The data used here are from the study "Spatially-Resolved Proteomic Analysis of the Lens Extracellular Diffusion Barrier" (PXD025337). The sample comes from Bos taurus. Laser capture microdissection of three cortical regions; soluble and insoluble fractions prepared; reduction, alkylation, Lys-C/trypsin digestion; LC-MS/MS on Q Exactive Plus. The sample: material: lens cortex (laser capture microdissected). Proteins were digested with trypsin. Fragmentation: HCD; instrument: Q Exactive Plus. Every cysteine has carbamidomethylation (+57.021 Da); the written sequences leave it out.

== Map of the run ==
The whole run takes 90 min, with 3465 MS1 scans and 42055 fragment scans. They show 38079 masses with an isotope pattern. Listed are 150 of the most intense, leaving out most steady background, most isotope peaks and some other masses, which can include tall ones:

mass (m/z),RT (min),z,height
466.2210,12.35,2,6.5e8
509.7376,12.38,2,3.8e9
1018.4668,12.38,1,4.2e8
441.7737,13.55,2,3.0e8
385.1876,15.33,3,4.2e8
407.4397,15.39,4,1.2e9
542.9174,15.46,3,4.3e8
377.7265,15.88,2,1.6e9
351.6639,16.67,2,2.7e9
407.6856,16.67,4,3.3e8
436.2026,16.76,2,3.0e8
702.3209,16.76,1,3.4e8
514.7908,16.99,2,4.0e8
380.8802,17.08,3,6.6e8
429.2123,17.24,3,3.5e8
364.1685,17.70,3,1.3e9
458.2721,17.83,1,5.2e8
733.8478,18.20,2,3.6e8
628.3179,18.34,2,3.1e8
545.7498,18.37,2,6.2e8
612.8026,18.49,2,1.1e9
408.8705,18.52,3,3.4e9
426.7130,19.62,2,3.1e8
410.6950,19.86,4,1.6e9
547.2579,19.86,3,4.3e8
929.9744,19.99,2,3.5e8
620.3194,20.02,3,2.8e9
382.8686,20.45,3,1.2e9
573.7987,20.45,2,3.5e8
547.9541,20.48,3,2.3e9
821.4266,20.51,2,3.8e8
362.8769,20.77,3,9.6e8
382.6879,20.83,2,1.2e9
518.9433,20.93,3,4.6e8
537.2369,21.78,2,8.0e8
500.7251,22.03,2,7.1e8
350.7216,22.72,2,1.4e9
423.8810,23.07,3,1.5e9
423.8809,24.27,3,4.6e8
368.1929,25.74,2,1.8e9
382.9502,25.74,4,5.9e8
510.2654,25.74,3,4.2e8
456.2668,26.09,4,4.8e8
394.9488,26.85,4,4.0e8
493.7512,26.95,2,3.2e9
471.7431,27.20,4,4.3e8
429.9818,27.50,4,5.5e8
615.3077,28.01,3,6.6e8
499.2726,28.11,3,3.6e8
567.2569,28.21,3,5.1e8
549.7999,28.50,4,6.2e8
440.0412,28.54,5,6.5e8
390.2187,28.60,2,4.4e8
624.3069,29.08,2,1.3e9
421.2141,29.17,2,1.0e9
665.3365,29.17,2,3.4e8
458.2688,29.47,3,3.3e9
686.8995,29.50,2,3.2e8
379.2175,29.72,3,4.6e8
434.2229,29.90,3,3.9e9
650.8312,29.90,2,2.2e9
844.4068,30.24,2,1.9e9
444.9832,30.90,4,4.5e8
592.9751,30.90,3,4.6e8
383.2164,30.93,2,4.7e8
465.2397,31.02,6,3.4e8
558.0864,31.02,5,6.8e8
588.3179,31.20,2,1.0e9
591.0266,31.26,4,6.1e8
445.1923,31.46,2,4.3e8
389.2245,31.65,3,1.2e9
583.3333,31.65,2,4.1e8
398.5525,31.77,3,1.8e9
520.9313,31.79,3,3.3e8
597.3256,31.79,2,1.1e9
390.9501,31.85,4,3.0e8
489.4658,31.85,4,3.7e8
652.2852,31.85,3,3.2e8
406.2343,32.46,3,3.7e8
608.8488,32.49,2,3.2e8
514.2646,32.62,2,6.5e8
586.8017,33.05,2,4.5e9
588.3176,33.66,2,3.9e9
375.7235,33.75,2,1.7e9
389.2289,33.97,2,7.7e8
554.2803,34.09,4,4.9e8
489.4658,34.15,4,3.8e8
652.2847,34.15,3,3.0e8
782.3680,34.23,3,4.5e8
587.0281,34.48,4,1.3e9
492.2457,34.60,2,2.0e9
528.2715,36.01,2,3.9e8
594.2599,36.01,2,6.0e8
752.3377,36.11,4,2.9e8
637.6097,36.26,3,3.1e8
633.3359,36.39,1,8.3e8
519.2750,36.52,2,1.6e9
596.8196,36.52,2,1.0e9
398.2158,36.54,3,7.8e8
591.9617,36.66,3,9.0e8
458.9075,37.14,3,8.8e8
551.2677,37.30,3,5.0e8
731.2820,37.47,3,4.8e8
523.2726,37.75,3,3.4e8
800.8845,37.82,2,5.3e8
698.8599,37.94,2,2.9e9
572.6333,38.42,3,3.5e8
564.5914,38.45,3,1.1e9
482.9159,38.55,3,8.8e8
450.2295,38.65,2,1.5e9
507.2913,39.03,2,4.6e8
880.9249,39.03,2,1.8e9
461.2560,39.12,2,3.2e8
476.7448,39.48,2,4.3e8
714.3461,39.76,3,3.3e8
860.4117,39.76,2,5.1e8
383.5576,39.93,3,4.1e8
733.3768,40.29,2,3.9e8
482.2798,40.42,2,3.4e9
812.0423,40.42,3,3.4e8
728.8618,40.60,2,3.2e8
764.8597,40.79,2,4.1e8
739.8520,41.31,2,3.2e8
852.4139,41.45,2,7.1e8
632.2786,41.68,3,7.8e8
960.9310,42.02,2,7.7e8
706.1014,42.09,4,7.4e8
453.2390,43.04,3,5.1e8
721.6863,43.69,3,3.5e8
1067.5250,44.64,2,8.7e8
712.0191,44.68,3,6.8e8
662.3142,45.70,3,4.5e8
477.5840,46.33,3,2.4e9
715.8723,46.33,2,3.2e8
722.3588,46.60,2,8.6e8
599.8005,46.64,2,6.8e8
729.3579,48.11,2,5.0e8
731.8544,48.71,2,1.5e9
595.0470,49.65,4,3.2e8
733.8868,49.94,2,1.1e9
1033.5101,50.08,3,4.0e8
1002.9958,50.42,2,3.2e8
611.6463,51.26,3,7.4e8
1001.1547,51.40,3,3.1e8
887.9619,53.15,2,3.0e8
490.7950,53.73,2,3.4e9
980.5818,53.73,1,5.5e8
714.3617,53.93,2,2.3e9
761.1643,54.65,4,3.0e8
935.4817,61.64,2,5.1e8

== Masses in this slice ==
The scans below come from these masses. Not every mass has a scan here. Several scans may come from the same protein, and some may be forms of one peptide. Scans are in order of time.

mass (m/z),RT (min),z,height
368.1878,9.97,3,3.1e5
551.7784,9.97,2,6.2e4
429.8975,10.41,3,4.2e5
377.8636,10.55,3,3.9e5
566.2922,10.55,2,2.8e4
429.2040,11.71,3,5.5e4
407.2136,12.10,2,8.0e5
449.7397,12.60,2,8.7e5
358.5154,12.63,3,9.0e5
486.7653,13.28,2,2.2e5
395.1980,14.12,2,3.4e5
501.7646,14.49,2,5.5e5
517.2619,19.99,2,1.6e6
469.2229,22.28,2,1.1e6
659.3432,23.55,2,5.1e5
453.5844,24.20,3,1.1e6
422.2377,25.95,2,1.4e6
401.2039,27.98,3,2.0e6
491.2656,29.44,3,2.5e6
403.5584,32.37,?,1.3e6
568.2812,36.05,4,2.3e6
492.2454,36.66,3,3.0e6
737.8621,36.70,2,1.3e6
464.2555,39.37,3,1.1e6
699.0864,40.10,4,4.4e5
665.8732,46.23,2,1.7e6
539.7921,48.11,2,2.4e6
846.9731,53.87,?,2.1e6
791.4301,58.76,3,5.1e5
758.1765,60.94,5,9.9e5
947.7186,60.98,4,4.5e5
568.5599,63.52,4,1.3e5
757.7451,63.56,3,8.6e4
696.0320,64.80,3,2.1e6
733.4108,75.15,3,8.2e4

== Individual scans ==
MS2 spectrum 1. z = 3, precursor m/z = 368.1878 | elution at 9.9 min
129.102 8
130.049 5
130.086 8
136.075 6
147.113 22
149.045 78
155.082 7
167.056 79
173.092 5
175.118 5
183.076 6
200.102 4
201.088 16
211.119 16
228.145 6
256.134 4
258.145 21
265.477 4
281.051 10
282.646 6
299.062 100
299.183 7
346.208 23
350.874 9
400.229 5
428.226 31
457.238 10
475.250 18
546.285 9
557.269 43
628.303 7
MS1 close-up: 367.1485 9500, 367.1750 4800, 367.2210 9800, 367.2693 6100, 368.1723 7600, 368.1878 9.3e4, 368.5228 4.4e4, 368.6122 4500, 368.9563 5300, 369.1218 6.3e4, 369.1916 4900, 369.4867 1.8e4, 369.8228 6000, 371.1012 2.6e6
Interpretation: ARAEEAEAQK, very strong, 99%
Protein: Plectin (PLEC, A0A3Q1MRS3)
Assignments: 147.113 (y1) | 346.208 (y3) | 475.250 (y4) | 546.285 (y5) | 228.145 (b2) | 299.183 (b3) | 428.226 (b4) | 557.269 (b5) | 628.303 (b6) | 129.102 (y1-H2O) | 130.086 (y1-NH3) | 258.145 (y2-NH3) | 457.238 (y4-H2O) | 211.119 (b2-NH3) | 400.229 (a4)

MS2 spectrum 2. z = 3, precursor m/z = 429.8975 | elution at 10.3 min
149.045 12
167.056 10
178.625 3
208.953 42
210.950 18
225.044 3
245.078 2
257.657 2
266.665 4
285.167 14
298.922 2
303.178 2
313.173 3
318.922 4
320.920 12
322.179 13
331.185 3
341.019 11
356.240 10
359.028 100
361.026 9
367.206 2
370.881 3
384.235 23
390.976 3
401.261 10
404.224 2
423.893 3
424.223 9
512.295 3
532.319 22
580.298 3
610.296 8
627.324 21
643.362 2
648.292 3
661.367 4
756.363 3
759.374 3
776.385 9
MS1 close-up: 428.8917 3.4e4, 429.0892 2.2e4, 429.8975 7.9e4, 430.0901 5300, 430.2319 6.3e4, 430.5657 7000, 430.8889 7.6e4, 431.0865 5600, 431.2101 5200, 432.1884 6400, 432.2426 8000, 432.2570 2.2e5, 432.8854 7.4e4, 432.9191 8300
Interpretation: RQVQDETQRK, very strong, 99%
Protein: Plectin (PLEC, A0A3Q1MRS3)
Assignments: 532.319 (y4) | 266.665 (y4^2+) | 661.367 (y5) | 331.185 (y5^2+) | 776.385 (y6) | 285.167 (b2) | 384.235 (b3) | 512.295 (b4) | 627.324 (b5) | 756.363 (b6) | 257.657 (y4-H2O^2+) | 643.362 (y5-H2O) | 322.179 (y5-H2O^2+) | 759.374 (y6-NH3) | 367.206 (b3-NH3) | 610.296 (b5-NH3) | 356.240 (a3) | 423.893 (precursor-H2O^3+) | 424.223 (precursor-NH3^3+)

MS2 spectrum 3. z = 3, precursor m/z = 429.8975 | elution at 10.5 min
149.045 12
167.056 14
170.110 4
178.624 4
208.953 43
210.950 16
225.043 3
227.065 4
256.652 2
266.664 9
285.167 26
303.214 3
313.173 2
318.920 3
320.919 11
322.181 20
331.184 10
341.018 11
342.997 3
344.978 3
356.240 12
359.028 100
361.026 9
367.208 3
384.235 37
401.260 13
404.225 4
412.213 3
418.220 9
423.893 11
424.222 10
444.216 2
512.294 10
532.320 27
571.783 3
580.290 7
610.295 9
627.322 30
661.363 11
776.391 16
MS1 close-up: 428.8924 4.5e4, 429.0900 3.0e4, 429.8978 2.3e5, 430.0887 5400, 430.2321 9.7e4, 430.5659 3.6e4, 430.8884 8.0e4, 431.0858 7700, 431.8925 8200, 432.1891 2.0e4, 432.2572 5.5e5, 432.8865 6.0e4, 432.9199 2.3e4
Same precursor as scan 2 and at about the same time. The peaks in common include scan 2's b3, b4, b5, y4, y4^2+, y5, y5^2+ and y6.
Interpretation: RQVQDETQRK, very strong, 99%
Protein: Plectin (PLEC, A0A3Q1MRS3)
Assignments: 303.214 (y2) | 532.320 (y4) | 266.664 (y4^2+) | 661.363 (y5) | 331.184 (y5^2+) | 776.391 (y6) | 285.167 (b2) | 384.235 (b3) | 512.294 (b4) | 256.652 (b4^2+) | 627.322 (b5) | 322.181 (y5-H2O^2+) | 444.216 (y7-NH3^2+) | 367.208 (b3-NH3) | 610.295 (b5-NH3) | 356.240 (a3) | 423.893 (precursor-H2O^3+) | 424.222 (precursor-NH3^3+)

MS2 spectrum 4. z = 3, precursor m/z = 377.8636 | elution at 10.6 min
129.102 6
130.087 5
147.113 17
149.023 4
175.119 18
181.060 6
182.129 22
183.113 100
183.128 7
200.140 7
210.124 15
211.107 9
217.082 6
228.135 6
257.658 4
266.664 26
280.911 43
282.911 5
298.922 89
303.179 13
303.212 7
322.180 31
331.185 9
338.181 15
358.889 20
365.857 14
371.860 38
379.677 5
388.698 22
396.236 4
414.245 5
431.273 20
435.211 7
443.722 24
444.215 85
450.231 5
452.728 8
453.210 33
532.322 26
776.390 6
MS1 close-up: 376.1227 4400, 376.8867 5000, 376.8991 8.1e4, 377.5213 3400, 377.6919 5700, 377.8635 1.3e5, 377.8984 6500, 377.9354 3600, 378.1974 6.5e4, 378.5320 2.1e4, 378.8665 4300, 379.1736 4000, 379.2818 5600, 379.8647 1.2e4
Relative to scan 2, the neutral mass is about 156.10 Da lighter. Recurring here: scan 2's y4, y4^2+, y5^2+ and y6. Shifted by that mass: that scan's b3 to 228.135 (b2 here).
Interpretation: QVQDETQRK, very strong, 99%
Protein: Plectin (PLEC, A0A3Q1MRS3)
Assignments: 147.113 (y1) | 303.212 (y2) | 431.273 (y3) | 532.322 (y4) | 266.664 (y4^2+) | 331.185 (y5^2+) | 776.390 (y6) | 388.698 (y6^2+) | 452.728 (y7^2+) | 228.135 (b2) | 129.102 (y1-H2O) | 130.087 (y1-NH3) | 414.245 (y3-NH3) | 257.658 (y4-H2O^2+) | 322.180 (y5-H2O^2+) | 443.722 (y7-H2O^2+) | 444.215 (y7-NH3^2+) | 210.124 (b2-H2O) | 211.107 (b2-NH3) | 338.181 (b3-H2O) | 453.210 (b4-H2O) | 200.140 (a2) | 371.860 (precursor-H2O^3+)

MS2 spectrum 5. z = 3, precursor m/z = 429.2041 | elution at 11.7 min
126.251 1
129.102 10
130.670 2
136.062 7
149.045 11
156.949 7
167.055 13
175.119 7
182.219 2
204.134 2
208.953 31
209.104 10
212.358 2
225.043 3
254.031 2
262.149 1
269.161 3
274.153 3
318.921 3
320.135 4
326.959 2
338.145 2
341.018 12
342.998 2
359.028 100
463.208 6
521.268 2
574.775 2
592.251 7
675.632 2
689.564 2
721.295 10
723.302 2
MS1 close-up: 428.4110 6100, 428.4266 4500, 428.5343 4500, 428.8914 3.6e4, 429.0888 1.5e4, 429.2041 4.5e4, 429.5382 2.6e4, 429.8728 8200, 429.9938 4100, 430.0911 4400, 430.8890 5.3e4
Interpretation: HAEKVEECQR, very strong, 99%
Protein: Plectin (PLEC, A0A3Q1MRS3)
Assignments: 175.119 (y1) | 463.208 (y3) | 592.251 (y4) | 721.295 (y5) | 574.775 (y9^2+) | 209.104 (b2) | 338.145 (b3) | 320.135 (b3-H2O) | 274.153 (b5-H2O^2+)

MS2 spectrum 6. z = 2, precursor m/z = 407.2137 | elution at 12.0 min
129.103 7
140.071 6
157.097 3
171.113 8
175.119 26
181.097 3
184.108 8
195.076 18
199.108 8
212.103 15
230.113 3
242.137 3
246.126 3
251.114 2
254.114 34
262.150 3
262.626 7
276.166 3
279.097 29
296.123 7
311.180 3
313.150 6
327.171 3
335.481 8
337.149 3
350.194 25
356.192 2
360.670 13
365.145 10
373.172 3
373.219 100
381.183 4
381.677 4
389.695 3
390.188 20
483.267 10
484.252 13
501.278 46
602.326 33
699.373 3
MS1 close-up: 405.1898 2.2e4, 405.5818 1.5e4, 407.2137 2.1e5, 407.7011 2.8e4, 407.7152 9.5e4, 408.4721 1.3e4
Interpretation: NPTQPTR, very strong, 99%
Protein: Plectin (PLEC, A0A3Q1MRS3)
Assignments: 175.119 (y1) | 276.166 (y2) | 373.219 (y3) | 501.278 (y4) | 602.326 (y5) | 699.373 (y6) | 350.194 (y6^2+) | 212.103 (b2) | 313.150 (b3) | 356.192 (y3-NH3) | 483.267 (y4-H2O) | 484.252 (y4-NH3) | 242.137 (y4-H2O^2+) | 195.076 (b2-NH3) | 296.123 (b3-NH3) | 184.108 (a2) | 171.113 (int PT-CO) | 181.097 (int PT-H2O) | 199.108 (int PT) | 230.113 (int TQ)

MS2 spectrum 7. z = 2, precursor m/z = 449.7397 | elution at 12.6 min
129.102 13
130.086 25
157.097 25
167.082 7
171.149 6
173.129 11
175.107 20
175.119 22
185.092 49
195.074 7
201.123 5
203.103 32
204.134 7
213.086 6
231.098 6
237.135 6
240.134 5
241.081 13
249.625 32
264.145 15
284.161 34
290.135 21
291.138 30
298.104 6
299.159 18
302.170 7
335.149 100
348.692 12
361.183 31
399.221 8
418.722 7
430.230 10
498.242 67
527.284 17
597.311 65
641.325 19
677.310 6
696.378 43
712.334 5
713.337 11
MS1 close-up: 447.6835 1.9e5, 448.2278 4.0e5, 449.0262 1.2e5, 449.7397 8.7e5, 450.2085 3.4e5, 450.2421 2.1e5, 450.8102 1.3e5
Interpretation: TTVVHGER, very strong, 99%
Protein: Ankyrin 2 (ANK2, A0AAA9TZY0)
Assignments: 175.119 (y1) | 361.183 (y3) | 498.242 (y4) | 249.625 (y4^2+) | 597.311 (y5) | 299.159 (y5^2+) | 696.378 (y6) | 348.692 (y6^2+) | 399.221 (y7^2+) | 203.103 (b2) | 302.170 (b3) | 185.092 (b2-H2O) | 284.161 (b3-H2O) | 175.107 (a2) | 173.129 (int TV-CO) | 201.123 (int TV) | 237.135 (int VH)

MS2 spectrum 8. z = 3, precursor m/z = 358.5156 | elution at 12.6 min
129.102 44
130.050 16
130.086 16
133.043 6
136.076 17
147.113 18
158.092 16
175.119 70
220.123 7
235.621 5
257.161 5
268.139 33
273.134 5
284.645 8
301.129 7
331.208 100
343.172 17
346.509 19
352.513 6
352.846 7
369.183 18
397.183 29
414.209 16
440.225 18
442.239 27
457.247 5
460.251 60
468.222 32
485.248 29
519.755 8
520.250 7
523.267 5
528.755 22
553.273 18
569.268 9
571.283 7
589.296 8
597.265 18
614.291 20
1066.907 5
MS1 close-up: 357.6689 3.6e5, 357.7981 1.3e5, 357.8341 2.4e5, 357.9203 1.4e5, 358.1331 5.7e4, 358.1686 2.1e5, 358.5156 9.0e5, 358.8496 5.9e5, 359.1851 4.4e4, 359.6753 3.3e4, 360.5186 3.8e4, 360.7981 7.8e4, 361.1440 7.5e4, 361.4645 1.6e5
Interpretation: QREAEEGVR, strong, 90%
Protein: Plectin (PLEC, A0A3Q1MRS3)
Assignments: 175.119 (y1) | 331.208 (y3) | 460.251 (y4) | 589.296 (y5) | 414.209 (b3) | 485.248 (b4) | 614.291 (b5) | 158.092 (y1-NH3) | 257.161 (y2-NH3) | 442.239 (y4-H2O) | 571.283 (y5-H2O) | 268.139 (b2-NH3) | 397.183 (b3-NH3) | 468.222 (b4-NH3) | 597.265 (b5-NH3) | 352.513 (precursor-H2O^3+) | 352.846 (precursor-NH3^3+)

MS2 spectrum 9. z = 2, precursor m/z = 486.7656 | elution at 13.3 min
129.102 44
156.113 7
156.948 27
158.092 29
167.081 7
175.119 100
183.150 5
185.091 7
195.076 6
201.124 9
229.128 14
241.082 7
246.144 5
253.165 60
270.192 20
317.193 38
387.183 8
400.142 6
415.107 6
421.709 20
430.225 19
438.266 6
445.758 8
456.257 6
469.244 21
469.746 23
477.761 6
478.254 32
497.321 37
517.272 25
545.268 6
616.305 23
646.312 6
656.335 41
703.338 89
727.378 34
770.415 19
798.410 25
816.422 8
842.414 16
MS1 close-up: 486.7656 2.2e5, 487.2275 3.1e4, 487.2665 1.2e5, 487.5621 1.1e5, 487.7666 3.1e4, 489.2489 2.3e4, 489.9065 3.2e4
Interpretation: LRGEAEAAR, very strong, 99%
Protein: Plectin (PLEC, A0A3Q1MRS3)
Assignments: 175.119 (y1) | 317.193 (y3) | 517.272 (y5) | 646.312 (y6) | 703.338 (y7) | 430.225 (y8^2+) | 270.192 (b2) | 456.257 (b4) | 656.335 (b6) | 727.378 (b7) | 798.410 (b8) | 158.092 (y1-NH3) | 229.128 (y2-NH3) | 842.414 (y8-NH3) | 421.709 (y8-NH3^2+) | 253.165 (b2-NH3) | 770.415 (a8) | 477.761 (precursor-H2O^2+) | 478.254 (precursor-NH3^2+)

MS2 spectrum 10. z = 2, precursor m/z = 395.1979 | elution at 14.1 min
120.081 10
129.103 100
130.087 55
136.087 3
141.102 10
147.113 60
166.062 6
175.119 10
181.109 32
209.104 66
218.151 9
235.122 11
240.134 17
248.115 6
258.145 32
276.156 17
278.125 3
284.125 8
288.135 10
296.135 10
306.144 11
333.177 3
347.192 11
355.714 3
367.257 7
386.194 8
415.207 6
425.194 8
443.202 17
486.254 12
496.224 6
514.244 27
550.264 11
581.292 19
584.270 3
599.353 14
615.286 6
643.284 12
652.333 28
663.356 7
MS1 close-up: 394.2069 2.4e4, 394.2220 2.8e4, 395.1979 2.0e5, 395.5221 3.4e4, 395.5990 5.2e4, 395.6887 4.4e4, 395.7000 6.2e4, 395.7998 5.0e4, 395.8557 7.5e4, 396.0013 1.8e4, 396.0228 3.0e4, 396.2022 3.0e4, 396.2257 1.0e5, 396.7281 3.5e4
Interpretation: HASFAEK, very strong, 99%
Protein: Plectin (PLEC, A0A3Q1MRS3)
Assignments: 147.113 (y1) | 276.156 (y2) | 347.192 (y3) | 581.292 (y5) | 652.333 (y6) | 209.104 (b2) | 296.135 (b3) | 443.202 (b4) | 514.244 (b5) | 643.284 (b6) | 129.103 (y1-H2O) | 130.087 (y1-NH3) | 258.145 (y2-H2O) | 278.125 (b3-H2O) | 425.194 (b4-H2O) | 496.224 (b5-H2O) | 181.109 (a2) | 415.207 (a4) | 615.286 (a6) | 386.194 (precursor-H2O^2+) | 288.135 (int ASF-H2O) | 306.144 (int ASF) | 120.081 (imm F)

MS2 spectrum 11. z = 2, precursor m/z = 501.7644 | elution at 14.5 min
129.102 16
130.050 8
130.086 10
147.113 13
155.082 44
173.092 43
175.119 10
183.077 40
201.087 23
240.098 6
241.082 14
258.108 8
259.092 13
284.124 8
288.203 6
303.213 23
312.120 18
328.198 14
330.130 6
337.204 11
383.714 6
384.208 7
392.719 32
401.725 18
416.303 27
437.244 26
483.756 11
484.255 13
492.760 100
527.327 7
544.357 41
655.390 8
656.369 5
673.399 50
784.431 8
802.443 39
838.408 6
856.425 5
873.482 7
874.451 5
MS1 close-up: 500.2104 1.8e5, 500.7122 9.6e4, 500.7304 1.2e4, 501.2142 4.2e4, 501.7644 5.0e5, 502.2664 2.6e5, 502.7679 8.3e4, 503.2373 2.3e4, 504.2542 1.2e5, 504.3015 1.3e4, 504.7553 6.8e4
Interpretation: EAEEQLRK, very strong, 99%
Protein: Plectin (PLEC, A0A3Q1MRS3)
Assignments: 147.113 (y1) | 303.213 (y2) | 416.303 (y3) | 544.357 (y4) | 673.399 (y5) | 337.204 (y5^2+) | 802.443 (y6) | 401.725 (y6^2+) | 873.482 (y7) | 437.244 (y7^2+) | 201.087 (b2) | 330.130 (b3) | 856.425 (b7) | 129.102 (y1-H2O) | 130.086 (y1-NH3) | 527.327 (y4-NH3) | 655.390 (y5-H2O) | 656.369 (y5-NH3) | 328.198 (y5-H2O^2+) | 784.431 (y6-H2O) | 392.719 (y6-H2O^2+) | 183.077 (b2-H2O) | 312.120 (b3-H2O) | 838.408 (b7-H2O) | 173.092 (a2) | 492.760 (precursor-H2O^2+) | 240.098 (int EQ-H2O) | 241.082 (int EE-H2O) | 258.108 (int EQ) | 259.092 (int EE)

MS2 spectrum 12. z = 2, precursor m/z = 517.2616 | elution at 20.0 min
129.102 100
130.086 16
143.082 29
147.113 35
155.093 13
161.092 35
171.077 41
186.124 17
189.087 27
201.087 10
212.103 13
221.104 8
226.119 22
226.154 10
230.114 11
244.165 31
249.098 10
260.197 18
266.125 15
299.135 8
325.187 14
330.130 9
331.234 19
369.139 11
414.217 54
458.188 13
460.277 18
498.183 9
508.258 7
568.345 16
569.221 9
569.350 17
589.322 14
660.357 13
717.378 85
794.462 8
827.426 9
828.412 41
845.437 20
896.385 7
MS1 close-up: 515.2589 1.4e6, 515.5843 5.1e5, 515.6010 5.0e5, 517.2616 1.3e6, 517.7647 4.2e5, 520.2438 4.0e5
Interpretation: STQGAEEALK, very strong, 99%
Protein: Plectin (PLEC, A0A3Q1MRS3)
Assignments: 147.113 (y1) | 260.197 (y2) | 331.234 (y3) | 460.277 (y4) | 589.322 (y5) | 660.357 (y6) | 717.378 (y7) | 845.437 (y8) | 189.087 (b2) | 129.102 (y1-H2O) | 130.086 (y1-NH3) | 827.426 (y8-H2O) | 828.412 (y8-NH3) | 414.217 (y8-H2O^2+) | 171.077 (b2-H2O) | 299.135 (b3-H2O) | 161.092 (a2) | 508.258 (precursor-H2O^2+) | 201.087 (int AE) | 212.103 (int TQ-H2O) | 230.114 (int TQ) | 330.130 (int AEE)

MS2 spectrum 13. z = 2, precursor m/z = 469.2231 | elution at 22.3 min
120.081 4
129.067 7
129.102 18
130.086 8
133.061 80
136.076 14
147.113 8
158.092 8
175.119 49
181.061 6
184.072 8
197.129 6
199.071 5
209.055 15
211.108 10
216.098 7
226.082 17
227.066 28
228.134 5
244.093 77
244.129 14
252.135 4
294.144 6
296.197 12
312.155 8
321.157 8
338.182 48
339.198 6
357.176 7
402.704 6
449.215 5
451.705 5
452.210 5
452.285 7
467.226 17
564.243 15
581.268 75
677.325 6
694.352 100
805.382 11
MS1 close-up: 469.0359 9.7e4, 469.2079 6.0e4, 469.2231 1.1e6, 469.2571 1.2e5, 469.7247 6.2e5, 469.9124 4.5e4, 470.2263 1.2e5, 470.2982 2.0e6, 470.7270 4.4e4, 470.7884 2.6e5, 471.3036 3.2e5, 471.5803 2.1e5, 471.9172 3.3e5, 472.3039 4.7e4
Interpretation: DQLNEYR, very strong, 99%
Protein: Plectin (PLEC, A0A3Q1MRS3)
Assignments: 175.119 (y1) | 338.182 (y2) | 467.226 (y3) | 581.268 (y4) | 694.352 (y5) | 244.093 (b2) | 357.176 (b3) | 158.092 (y1-NH3) | 321.157 (y2-NH3) | 449.215 (y3-H2O) | 564.243 (y4-NH3) | 677.325 (y5-NH3) | 805.382 (y6-NH3) | 402.704 (y6-H2O^2+) | 226.082 (b2-H2O) | 227.066 (b2-NH3) | 216.098 (a2) | 228.134 (int LN) | 136.076 (imm Y)

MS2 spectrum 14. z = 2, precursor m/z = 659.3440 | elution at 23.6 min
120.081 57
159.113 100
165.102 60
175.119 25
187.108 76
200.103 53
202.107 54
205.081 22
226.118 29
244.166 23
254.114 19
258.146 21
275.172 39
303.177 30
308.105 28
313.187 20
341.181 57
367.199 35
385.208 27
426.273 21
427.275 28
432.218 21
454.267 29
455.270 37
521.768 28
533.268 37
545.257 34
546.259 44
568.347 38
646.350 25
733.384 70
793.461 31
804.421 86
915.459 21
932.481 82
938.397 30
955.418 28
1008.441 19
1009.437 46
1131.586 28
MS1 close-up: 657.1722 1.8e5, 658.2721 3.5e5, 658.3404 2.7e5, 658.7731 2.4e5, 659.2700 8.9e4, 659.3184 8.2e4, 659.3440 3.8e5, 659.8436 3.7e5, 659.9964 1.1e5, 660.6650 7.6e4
Interpretation: SVAQQASLTEQR, very strong, 99%
Protein: Rap1 GTPase-GDP dissociation stimulator 1 (RAP1GDS1, Q04173)
Assignments: 175.119 (y1) | 303.177 (y2) | 432.218 (y3) | 533.268 (y4) | 646.350 (y5) | 733.384 (y6) | 367.199 (y6^2+) | 804.421 (y7) | 932.481 (y8) | 1131.586 (y10) | 187.108 (b2) | 258.146 (b3) | 915.459 (y8-NH3) | 521.768 (y9-H2O^2+) | 159.113 (a2) | 200.103 (int AQ)

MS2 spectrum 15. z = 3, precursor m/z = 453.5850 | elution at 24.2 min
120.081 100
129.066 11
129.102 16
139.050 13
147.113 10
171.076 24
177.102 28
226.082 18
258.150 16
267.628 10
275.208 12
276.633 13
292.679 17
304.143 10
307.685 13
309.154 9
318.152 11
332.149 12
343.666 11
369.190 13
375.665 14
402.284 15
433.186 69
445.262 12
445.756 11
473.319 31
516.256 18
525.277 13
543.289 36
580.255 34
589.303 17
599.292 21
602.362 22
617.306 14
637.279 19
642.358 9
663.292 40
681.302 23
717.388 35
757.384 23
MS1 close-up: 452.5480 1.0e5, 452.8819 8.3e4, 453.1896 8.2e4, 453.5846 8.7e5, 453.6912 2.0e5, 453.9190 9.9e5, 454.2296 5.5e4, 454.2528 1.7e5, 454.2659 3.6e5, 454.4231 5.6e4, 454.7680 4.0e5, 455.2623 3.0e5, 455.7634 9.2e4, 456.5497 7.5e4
Interpretation: GDRLTVDEAVRK, very strong, 99%
Protein: Plectin (PLEC, A0A3Q1MRS3)
Assignments: 147.113 (y1) | 402.284 (y3) | 473.319 (y4) | 602.362 (y5) | 717.388 (y6) | 543.289 (b5) | 642.358 (b6) | 757.384 (b7) | 129.102 (y1-H2O) | 292.679 (y5-H2O^2+) | 525.277 (b5-H2O)

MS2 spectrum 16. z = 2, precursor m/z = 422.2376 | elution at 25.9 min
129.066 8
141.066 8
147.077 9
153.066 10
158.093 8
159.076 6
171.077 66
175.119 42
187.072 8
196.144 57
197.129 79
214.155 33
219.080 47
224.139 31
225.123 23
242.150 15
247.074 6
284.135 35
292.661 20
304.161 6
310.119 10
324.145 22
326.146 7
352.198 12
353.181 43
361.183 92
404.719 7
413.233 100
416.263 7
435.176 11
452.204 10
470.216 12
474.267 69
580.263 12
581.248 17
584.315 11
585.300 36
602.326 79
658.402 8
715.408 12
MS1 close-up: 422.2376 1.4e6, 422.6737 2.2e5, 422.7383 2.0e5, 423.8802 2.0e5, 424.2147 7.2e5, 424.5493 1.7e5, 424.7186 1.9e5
Interpretation: QLQLGER, very strong, 99%
Protein: Plectin (PLEC, A0A3Q1MRS3)
Assignments: 175.119 (y1) | 304.161 (y2) | 361.183 (y3) | 474.267 (y4) | 602.326 (y5) | 715.408 (y6) | 242.150 (b2) | 158.093 (y1-NH3) | 584.315 (y5-H2O) | 585.300 (y5-NH3) | 292.661 (y5-H2O^2+) | 224.139 (b2-H2O) | 225.123 (b2-NH3) | 352.198 (b3-H2O) | 353.181 (b3-NH3) | 214.155 (a2) | 413.233 (precursor-H2O^2+) | 159.076 (int GE-CO) | 187.072 (int GE)

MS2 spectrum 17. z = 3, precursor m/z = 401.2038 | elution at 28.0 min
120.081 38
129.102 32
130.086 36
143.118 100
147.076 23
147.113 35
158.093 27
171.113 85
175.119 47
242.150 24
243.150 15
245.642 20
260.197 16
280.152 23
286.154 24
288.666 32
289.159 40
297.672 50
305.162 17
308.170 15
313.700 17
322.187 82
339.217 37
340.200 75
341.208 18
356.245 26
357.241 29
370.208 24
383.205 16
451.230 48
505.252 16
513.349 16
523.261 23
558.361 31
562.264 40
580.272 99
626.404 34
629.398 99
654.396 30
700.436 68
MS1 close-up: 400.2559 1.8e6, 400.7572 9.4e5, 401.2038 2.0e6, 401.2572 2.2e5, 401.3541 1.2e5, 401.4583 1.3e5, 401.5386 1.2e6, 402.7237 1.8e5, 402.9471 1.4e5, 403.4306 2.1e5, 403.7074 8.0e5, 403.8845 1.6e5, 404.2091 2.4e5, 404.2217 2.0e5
Interpretation: GLHQSVEEFR, very strong, 99%
Protein: Plectin (PLEC, A0A3Q1MRS3)
Assignments: 175.119 (y1) | 322.187 (y2) | 451.230 (y3) | 580.272 (y4) | 171.113 (b2) | 308.170 (b3) | 523.261 (b5) | 158.093 (y1-NH3) | 305.162 (y2-NH3) | 562.264 (y4-H2O) | 505.252 (b5-H2O) | 143.118 (a2) | 120.081 (imm F)
Probable second peptide in the scan: VAAGLQIK, 2+, precursor 400.26. Ions: 147.113 (y1) | 242.150 (b3) | 260.197 (y2) | 558.361 (y5) | 629.398 (y6) | 700.436 (y7)

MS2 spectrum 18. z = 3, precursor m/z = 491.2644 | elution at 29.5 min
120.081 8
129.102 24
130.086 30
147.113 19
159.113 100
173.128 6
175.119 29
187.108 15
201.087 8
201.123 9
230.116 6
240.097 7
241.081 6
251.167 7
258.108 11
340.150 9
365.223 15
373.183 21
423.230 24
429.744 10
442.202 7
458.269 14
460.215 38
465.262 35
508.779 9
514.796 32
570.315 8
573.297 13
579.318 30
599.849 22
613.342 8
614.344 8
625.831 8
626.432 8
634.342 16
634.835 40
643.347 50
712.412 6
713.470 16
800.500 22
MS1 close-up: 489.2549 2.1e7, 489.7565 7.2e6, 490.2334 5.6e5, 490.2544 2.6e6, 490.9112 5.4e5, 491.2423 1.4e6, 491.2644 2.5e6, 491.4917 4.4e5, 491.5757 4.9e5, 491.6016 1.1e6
Interpretation: SVQEVAEVEAVRR, strong, 90%
Protein: Plectin (PLEC, A0A3Q1MRS3)
Assignments: 175.119 (y1) | 251.167 (y4^2+) | 365.223 (y6^2+) | 429.744 (y7^2+) | 465.262 (y8^2+) | 514.796 (y9^2+) | 579.318 (y10^2+) | 643.347 (y11^2+) | 187.108 (b2) | 613.342 (y5-NH3) | 712.412 (y6-NH3) | 570.315 (y10-H2O^2+) | 634.342 (y11-H2O^2+) | 634.835 (y11-NH3^2+) | 159.113 (a2) | 201.087 (int AE) | 230.116 (int QE-CO) | 240.097 (int QE-H2O) | 258.108 (int QE)

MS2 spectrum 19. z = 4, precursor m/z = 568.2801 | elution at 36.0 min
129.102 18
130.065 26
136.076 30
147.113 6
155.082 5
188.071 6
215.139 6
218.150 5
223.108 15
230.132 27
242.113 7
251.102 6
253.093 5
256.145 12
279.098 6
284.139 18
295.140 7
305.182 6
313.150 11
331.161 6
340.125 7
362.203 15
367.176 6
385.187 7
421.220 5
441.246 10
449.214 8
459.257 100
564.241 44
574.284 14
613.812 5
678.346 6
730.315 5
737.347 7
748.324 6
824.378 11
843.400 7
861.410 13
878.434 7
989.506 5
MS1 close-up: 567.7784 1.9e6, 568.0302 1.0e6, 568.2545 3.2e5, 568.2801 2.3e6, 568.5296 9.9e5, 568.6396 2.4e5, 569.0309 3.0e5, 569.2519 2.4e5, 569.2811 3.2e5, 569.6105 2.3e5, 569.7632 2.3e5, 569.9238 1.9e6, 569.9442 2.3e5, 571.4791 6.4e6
Interpretation: HSPVSPSTKTERHSPMSSSTK at M+2, weak, 60%; else anything else, weak, 40%
Protein: Ankyrin 2 (ANK2, A0AAA9TZY0), if the peptide is right
Assignments: 147.113 (y1) | 737.347 (y7) | 824.378 (y8) | 421.220 (b4) | 129.102 (y1-H2O)

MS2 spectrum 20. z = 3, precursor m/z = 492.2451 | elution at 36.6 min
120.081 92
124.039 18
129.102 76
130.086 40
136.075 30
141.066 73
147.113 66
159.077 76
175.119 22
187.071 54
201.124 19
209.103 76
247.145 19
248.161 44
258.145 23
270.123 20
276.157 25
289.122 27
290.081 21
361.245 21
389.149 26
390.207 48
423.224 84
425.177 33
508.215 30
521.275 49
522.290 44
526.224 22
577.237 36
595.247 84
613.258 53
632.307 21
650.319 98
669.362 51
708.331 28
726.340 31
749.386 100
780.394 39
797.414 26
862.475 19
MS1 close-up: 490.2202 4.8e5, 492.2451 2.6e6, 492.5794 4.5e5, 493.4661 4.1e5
Interpretation: HATDTSLVECLTK, very strong, 99%
Protein: Ankyrin 2 (ANK2, A0AAA9TZY0)
Assignments: 147.113 (y1) | 248.161 (y2) | 361.245 (y3) | 521.275 (y4) | 650.319 (y5) | 749.386 (y6) | 862.475 (y7) | 209.103 (b2) | 425.177 (b4) | 526.224 (b5) | 613.258 (b6) | 726.340 (b7) | 129.102 (y1-H2O) | 130.086 (y1-NH3) | 632.307 (y5-H2O) | 423.224 (y7-NH3^2+) | 508.215 (b5-H2O) | 595.247 (b6-H2O) | 708.331 (b7-H2O) | 201.124 (int SL) | 290.081 (int EC) | 389.149 (int VEC)

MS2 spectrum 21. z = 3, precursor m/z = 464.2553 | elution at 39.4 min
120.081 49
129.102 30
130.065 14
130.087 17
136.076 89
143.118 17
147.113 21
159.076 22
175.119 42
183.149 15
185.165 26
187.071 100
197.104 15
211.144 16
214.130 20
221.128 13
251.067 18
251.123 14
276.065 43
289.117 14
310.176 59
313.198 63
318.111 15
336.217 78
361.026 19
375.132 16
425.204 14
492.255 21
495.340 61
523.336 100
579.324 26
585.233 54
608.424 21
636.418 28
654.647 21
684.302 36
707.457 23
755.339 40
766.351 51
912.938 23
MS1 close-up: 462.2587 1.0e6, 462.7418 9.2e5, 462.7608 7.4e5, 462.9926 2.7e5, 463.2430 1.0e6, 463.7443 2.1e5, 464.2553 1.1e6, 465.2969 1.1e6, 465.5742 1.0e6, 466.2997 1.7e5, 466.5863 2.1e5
Interpretation: GRVPLLAVCDYK, very strong, 99%
Protein: Plectin (PLEC, A0A3Q1MRS3)
Assignments: 147.113 (y1) | 310.176 (y2) | 425.204 (y3) | 585.233 (y4) | 684.302 (y5) | 755.339 (y6) | 214.130 (b2) | 313.198 (b3) | 523.336 (b5) | 636.418 (b6) | 707.457 (b7) | 129.102 (y1-H2O) | 130.087 (y1-NH3) | 197.104 (b2-NH3) | 495.340 (a5) | 608.424 (a6) | 183.149 (int PL-CO) | 211.144 (int PL) | 276.065 (int CD) | 375.132 (int VCD) | 136.076 (imm Y)

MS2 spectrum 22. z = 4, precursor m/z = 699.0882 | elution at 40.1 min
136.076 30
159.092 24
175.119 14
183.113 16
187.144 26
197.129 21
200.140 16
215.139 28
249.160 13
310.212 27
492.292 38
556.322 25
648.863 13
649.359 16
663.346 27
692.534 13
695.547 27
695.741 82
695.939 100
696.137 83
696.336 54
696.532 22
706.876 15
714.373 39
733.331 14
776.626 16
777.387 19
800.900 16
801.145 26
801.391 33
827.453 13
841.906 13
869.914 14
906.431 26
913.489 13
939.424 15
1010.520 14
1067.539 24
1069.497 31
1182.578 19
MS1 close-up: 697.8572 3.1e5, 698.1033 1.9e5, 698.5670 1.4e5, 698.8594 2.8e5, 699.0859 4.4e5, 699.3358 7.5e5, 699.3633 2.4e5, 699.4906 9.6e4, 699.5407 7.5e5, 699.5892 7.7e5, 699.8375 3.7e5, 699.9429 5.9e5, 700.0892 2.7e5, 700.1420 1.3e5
Interpretation: QVEATVHKGDECQMLGPAQPFHWK, weak, 60%; else anything else, weak, 40%
Protein: Plectin (PLEC, A0A3Q1MRS3), if the peptide is right
Assignments: 714.373 (y5) | 1010.520 (y8) | 1067.539 (y9) | 733.331 (b13-NH3^2+) | 200.140 (a2) | 159.092 (imm W)

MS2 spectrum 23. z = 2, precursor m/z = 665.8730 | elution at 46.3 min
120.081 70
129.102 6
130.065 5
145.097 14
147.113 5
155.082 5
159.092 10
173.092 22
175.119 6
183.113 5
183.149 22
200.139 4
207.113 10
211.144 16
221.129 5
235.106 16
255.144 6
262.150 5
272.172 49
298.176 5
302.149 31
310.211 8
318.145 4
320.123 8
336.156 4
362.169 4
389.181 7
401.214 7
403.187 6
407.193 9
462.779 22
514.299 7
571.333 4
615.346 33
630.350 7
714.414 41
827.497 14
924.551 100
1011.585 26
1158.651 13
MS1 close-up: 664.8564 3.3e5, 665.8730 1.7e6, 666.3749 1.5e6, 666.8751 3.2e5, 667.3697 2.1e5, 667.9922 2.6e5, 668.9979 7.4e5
Interpretation: ATFSPIVTLEPR, very strong, 99%
Protein: Ankyrin 2 (ANK2, A0AAA9TZY0)
Assignments: 175.119 (y1) | 272.172 (y2) | 401.214 (y3) | 514.299 (y4) | 615.346 (y5) | 714.414 (y6) | 827.497 (y7) | 924.551 (y8) | 462.779 (y8^2+) | 1011.585 (y9) | 1158.651 (y10) | 630.350 (y11^2+) | 173.092 (b2) | 407.193 (b4) | 255.144 (y2-NH3) | 155.082 (b2-H2O) | 302.149 (b3-H2O) | 389.181 (b4-H2O) | 145.097 (a2) | 183.149 (int PI-CO) | 207.113 (int FS-CO) | 211.144 (int PI) | 235.106 (int FS) | 298.176 (int SPI) | 310.211 (int PIV) | 318.145 (int TFS-H2O) | 336.156 (int TFS) | 120.081 (imm F)

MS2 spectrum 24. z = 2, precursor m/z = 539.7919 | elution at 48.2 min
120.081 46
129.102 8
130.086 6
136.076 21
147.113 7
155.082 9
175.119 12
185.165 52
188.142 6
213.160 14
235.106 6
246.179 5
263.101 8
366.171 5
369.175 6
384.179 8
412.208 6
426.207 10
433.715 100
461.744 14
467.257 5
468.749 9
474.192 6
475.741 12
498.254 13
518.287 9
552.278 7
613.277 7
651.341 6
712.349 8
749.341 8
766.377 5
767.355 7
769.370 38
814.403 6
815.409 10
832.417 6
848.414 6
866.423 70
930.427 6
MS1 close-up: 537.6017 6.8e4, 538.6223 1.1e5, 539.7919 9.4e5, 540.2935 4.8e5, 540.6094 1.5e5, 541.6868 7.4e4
Interpretation: VLPGVDALSSV, carrying a sodium ion in place of a proton (+21.982 Da) at an undetermined site, weak, 40%; else anything else, weak, 60%
Protein: Phosphoglycerate kinase 1 (PGK1, Q3T0P6), if the peptide is right
Assignments: 613.277 (y6) | 712.349 (y7) | 769.370 (y8) | 866.423 (y9) | 213.160 (b2) | 848.414 (y9-H2O) | 185.165 (a2)

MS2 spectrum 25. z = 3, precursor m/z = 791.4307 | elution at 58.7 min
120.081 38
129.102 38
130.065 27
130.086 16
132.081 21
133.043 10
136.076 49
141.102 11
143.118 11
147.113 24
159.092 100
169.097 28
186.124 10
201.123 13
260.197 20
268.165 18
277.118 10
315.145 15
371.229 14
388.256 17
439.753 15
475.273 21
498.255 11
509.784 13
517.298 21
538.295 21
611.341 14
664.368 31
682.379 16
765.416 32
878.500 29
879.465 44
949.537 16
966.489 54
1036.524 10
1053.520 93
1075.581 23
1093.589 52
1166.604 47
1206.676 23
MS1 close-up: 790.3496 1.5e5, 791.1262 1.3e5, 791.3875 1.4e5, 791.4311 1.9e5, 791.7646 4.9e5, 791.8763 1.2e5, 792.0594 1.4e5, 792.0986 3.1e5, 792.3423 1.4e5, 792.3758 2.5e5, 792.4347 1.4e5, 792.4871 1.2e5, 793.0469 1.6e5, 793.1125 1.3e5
Interpretation: APVPASELLASGILSSSQFEQLK, very strong, 99%
Protein: Plectin (PLEC, A0A3Q1MRS3)
Assignments: 147.113 (y1) | 260.197 (y2) | 388.256 (y3) | 517.298 (y4) | 664.368 (y5) | 879.465 (y7) | 966.489 (y8) | 1053.520 (y9) | 1166.604 (y10) | 169.097 (b2) | 268.165 (b3) | 765.416 (b8) | 878.500 (b9) | 949.537 (b10) | 1093.589 (b12) | 1206.676 (b13) | 129.102 (y1-H2O) | 130.086 (y1-NH3) | 371.229 (y3-NH3) | 1075.581 (b12-H2O) | 141.102 (a2) | 201.123 (int LS) | 277.118 (int FE) | 498.255 (int PASEL) | 611.341 (int PASELL) | 120.081 (imm F)

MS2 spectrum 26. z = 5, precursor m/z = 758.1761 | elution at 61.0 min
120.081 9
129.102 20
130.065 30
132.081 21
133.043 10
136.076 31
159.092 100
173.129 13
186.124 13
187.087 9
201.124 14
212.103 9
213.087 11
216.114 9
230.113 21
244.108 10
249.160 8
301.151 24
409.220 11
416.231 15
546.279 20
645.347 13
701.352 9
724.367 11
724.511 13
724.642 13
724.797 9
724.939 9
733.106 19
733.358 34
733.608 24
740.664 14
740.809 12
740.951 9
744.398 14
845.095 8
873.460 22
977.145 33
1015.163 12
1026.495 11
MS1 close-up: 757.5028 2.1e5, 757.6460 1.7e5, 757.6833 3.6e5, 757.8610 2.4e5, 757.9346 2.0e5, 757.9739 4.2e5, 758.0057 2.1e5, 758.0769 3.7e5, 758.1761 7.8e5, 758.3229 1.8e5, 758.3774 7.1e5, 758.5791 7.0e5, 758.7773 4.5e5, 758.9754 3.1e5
Interpretation: ISGWTQALPDMVVSHLFGKEEMQN[Deamidated]NVEVVHAYR at M+1, very weak, 25%; else ISGWTQALPDMVVSHLFGKEEMQNN[Deamidated]VEVVHAYR at M+1, very weak, 15%; else ISGWTQ[Deamidated]ALPDMVVSHLFGKEEMQNNVEVVHAYR at M+1, very weak, 10%; else ISGWTQALPDMVVSHLFGKEEMQNNVEVVHAYR at M+2, very weak, 5%; else anything else, weak, 45%
The 1 Da shift has two readings: isotope or deamidation.
Protein: Protein NDRG1 (NDRG1, Q3SYX0), if the peptide is right
Assignments, assuming the first: 409.220 (y3) | 546.279 (y4) | 645.347 (y5) | 873.460 (y7) | 977.145 (y25^3+) | 201.124 (b2) | 173.129 (a2) | 301.151 (int TQA) | 120.081 (imm F) | 136.076 (imm Y) | 159.092 (imm W)

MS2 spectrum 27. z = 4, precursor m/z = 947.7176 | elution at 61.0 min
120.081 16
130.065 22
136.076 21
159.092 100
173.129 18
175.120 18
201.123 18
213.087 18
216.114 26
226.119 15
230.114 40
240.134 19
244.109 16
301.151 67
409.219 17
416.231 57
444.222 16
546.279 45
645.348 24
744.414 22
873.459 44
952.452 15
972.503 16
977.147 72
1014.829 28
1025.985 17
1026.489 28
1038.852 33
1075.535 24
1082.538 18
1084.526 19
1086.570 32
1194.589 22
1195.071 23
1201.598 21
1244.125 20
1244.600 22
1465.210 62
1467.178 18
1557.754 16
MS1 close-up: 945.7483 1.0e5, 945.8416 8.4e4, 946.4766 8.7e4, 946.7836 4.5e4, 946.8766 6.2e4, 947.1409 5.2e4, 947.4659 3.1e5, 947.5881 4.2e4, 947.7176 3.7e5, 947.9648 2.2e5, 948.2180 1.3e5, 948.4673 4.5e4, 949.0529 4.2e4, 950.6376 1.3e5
Interpretation: ISGWTQALPDMVVSHLFGKEEMQN[Deamidated]NVEVVHAYR at M+2, strong, 85%; else anything else, very weak, 15%
Protein: Protein NDRG1 (NDRG1, Q3SYX0)
Assignments: 175.120 (y1) | 409.219 (y3) | 546.279 (y4) | 645.348 (y5) | 744.414 (y6) | 873.459 (y7) | 1086.570 (y9) | 1201.598 (y10) | 952.452 (y16^2+) | 1025.985 (y17^2+) | 1082.538 (y18^2+) | 1194.589 (y20^2+) | 1244.125 (y21^2+) | 1465.210 (y25^2+) | 977.147 (y25^3+) | 201.123 (b2) | 444.222 (b4) | 1014.829 (b27^3+) | 240.134 (b3-H2O) | 173.129 (a2) | 416.231 (a4) | 213.087 (int PD) | 216.114 (int GW-CO) | 230.114 (int TQ) | 244.109 (int GW) | 301.151 (int TQA) | 120.081 (imm F) | 136.076 (imm Y) | 159.092 (imm W) | 1026.489 (y17^2+ 13C)

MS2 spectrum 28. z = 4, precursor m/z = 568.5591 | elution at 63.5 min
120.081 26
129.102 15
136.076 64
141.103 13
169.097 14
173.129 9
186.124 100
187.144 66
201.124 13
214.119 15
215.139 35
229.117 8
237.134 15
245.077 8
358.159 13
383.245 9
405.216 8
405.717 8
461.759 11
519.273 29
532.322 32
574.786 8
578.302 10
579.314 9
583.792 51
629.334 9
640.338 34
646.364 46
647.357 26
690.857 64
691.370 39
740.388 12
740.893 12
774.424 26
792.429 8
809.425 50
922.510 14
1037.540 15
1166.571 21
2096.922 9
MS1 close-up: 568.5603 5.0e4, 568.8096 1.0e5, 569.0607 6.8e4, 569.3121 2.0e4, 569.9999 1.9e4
Interpretation: NVVHQLTVTLEDLYNGATRK, very strong, 99%
Protein: DnaJ homolog subfamily A member 1 (DNAJA1, Q5E954)
Assignments: 532.322 (y5) | 646.364 (y6) | 809.425 (y7) | 405.216 (y7^2+) | 922.510 (y8) | 461.759 (y8^2+) | 1037.540 (y9) | 519.273 (y9^2+) | 1166.571 (y10) | 583.792 (y10^2+) | 640.338 (y11^2+) | 690.857 (y12^2+) | 740.388 (y13^2+) | 214.119 (b2) | 578.302 (b5) | 792.429 (b7) | 129.102 (y1-H2O) | 629.334 (y6-NH3) | 574.786 (y10-H2O^2+) | 774.424 (b7-H2O) | 186.124 (a2) | 173.129 (int TV-CO) | 187.144 (int LT-CO) | 201.124 (int TV) | 215.139 (int LT) | 229.117 (int DL) | 237.134 (int VH) | 245.077 (int ED) | 358.159 (int LED) | 136.076 (imm Y) | 405.717 (y7^2+ 13C) | 740.893 (y13^2+ 13C)

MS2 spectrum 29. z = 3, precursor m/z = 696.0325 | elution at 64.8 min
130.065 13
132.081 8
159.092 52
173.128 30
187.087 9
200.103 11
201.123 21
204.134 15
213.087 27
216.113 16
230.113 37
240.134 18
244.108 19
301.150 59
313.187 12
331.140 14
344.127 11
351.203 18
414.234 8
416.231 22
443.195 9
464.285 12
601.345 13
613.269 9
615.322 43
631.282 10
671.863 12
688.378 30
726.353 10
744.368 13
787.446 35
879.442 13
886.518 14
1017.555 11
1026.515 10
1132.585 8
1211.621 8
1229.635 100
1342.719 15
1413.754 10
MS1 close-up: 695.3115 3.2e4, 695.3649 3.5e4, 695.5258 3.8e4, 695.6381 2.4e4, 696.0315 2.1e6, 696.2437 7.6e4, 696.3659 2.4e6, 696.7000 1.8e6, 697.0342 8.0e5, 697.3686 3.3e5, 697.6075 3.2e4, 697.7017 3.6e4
Interpretation: ISGWTQALPDMVVSHLFGK, very strong, 99%
Protein: Protein NDRG1 (NDRG1, Q3SYX0)
Assignments: 204.134 (y2) | 351.203 (y3) | 464.285 (y4) | 601.345 (y5) | 688.378 (y6) | 787.446 (y7) | 886.518 (y8) | 1017.555 (y9) | 1132.585 (y10) | 1229.635 (y11) | 615.322 (y11^2+) | 1342.719 (y12) | 671.863 (y12^2+) | 1413.754 (y13) | 201.123 (b2) | 744.368 (b7) | 1211.621 (y11-H2O) | 240.134 (b3-H2O) | 726.353 (b7-H2O) | 173.128 (a2) | 200.103 (int QA) | 213.087 (int PD) | 216.113 (int GW-CO) | 230.113 (int TQ) | 244.108 (int GW) | 301.150 (int TQA) | 313.187 (int QAL) | 331.140 (int SGW) | 344.127 (int PDM) | 414.234 (int TQAL) | 443.195 (int PDMV) | 159.092 (imm W)

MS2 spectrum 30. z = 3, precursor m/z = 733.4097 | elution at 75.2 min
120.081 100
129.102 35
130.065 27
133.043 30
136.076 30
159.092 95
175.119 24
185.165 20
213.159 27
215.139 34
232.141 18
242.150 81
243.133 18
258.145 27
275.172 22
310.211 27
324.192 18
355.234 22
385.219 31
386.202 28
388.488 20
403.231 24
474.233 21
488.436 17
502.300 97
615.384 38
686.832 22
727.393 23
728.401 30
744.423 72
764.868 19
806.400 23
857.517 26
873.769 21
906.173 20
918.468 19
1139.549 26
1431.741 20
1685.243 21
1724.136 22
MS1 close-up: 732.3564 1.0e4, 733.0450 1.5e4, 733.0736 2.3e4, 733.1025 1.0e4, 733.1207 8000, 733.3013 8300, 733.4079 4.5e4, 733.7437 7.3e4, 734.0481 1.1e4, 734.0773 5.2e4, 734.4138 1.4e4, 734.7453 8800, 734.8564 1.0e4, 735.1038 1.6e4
Interpretation: LQLVESGLVECLLEIVQQK, very strong, 99%
Protein: Rap1 GTPase-GDP dissociation stimulator 1 (RAP1GDS1, Q04173)
Assignments: 275.172 (y2) | 403.231 (y3) | 502.300 (y4) | 615.384 (y5) | 744.423 (y6) | 857.517 (y7) | 242.150 (b2) | 355.234 (b3) | 727.393 (b7) | 129.102 (y1-H2O) | 258.145 (y2-NH3) | 385.219 (y3-H2O) | 386.202 (y3-NH3) | 133.043 (imm C(cam))

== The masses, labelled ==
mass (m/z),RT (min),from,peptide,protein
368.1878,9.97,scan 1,ARAEEAEAQK,PLEC
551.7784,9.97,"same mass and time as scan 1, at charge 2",ARAEEAEAQK,PLEC
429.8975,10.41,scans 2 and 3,RQVQDETQRK,PLEC
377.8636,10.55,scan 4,QVQDETQRK,PLEC
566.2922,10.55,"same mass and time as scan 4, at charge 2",QVQDETQRK,PLEC
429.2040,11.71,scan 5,HAEKVEECQR,PLEC
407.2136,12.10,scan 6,NPTQPTR,PLEC
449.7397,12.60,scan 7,TTVVHGER,ANK2
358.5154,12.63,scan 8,QREAEEGVR,PLEC
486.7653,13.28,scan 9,LRGEAEAAR,PLEC
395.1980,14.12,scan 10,HASFAEK,PLEC
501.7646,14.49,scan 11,EAEEQLRK,PLEC
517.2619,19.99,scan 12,STQGAEEALK,PLEC
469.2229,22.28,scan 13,DQLNEYR,PLEC
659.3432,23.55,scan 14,SVAQQASLTEQR,RAP1GDS1
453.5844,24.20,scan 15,GDRLTVDEAVRK,PLEC
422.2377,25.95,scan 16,QLQLGER,PLEC
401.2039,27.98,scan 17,GLHQSVEEFR,PLEC
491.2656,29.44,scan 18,SVQEVAEVEAVRR,PLEC
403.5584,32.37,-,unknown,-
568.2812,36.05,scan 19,HSPVSPSTKTERHSPMSSSTK at M+2 (uncertain),"ANK2, if the peptide is right"
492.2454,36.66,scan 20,HATDTSLVECLTK,ANK2
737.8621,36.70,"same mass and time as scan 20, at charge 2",HATDTSLVECLTK,ANK2
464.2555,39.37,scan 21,GRVPLLAVCDYK,PLEC
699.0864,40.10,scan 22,QVEATVHKGDECQMLGPAQPFHWK (uncertain),"PLEC, if the peptide is right"
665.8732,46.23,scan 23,ATFSPIVTLEPR,ANK2
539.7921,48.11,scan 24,VLPGVDALSSV + a sodium ion in place of a proton (+21.982 Da) (site open) (only a guess),"PGK1, if the peptide is right"
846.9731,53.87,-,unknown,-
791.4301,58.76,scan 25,APVPASELLASGILSSSQFEQLK,PLEC
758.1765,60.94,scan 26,ISGWTQALPDMVVSHLFGKEEMQN[Deamidated]NVEVVHAYR at M+1 (only a guess),"NDRG1, if the peptide is right"
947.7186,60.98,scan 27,ISGWTQALPDMVVSHLFGKEEMQN[Deamidated]NVEVVHAYR at M+2,NDRG1
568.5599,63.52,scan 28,NVVHQLTVTLEDLYNGATRK,DNAJA1
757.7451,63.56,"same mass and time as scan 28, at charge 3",NVVHQLTVTLEDLYNGATRK,DNAJA1
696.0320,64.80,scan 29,ISGWTQALPDMVVSHLFGK,NDRG1
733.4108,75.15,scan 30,LQLVESGLVECLLEIVQQK,RAP1GDS1

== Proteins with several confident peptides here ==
- Scans 1, 2, 3, 4, 5, 6, 8, 9, 10, 11, 12, 13, 15, 16, 17, 18, 21 and 25: 17 peptides of Plectin (PLEC, A0A3Q1MRS3). These scans cover residues 698-707, 871-878, 910-916, 936-954, 1264-1273, 1428-1437, 1647-1656, 1668-1677, 1749-1755, 2246-2254, 2726-2734, 3164-3183, 3475-3497 and 3904-3915 of its 4712 residues. Scan 22 may belong here too.
- Scans 7, 20 and 23: 3 peptides of Ankyrin 2 (ANK2, A0AAA9TZY0). These scans cover residues 1160-1171, 3570-3582 and 3957-3964 of its 3991 residues. Scan 19 may belong here too.
- Scans 14 and 30: 2 peptides of Rap1 GTPase-GDP dissociation stimulator 1 (RAP1GDS1, Q04173). These scans cover residues 260-278 and 592-603 of its 608 residues.
- Scans 27 and 29: 2 peptides of Protein NDRG1 (NDRG1, Q3SYX0). These scans cover residues 180-212 of its 384 residues. Scan 26 may belong here too.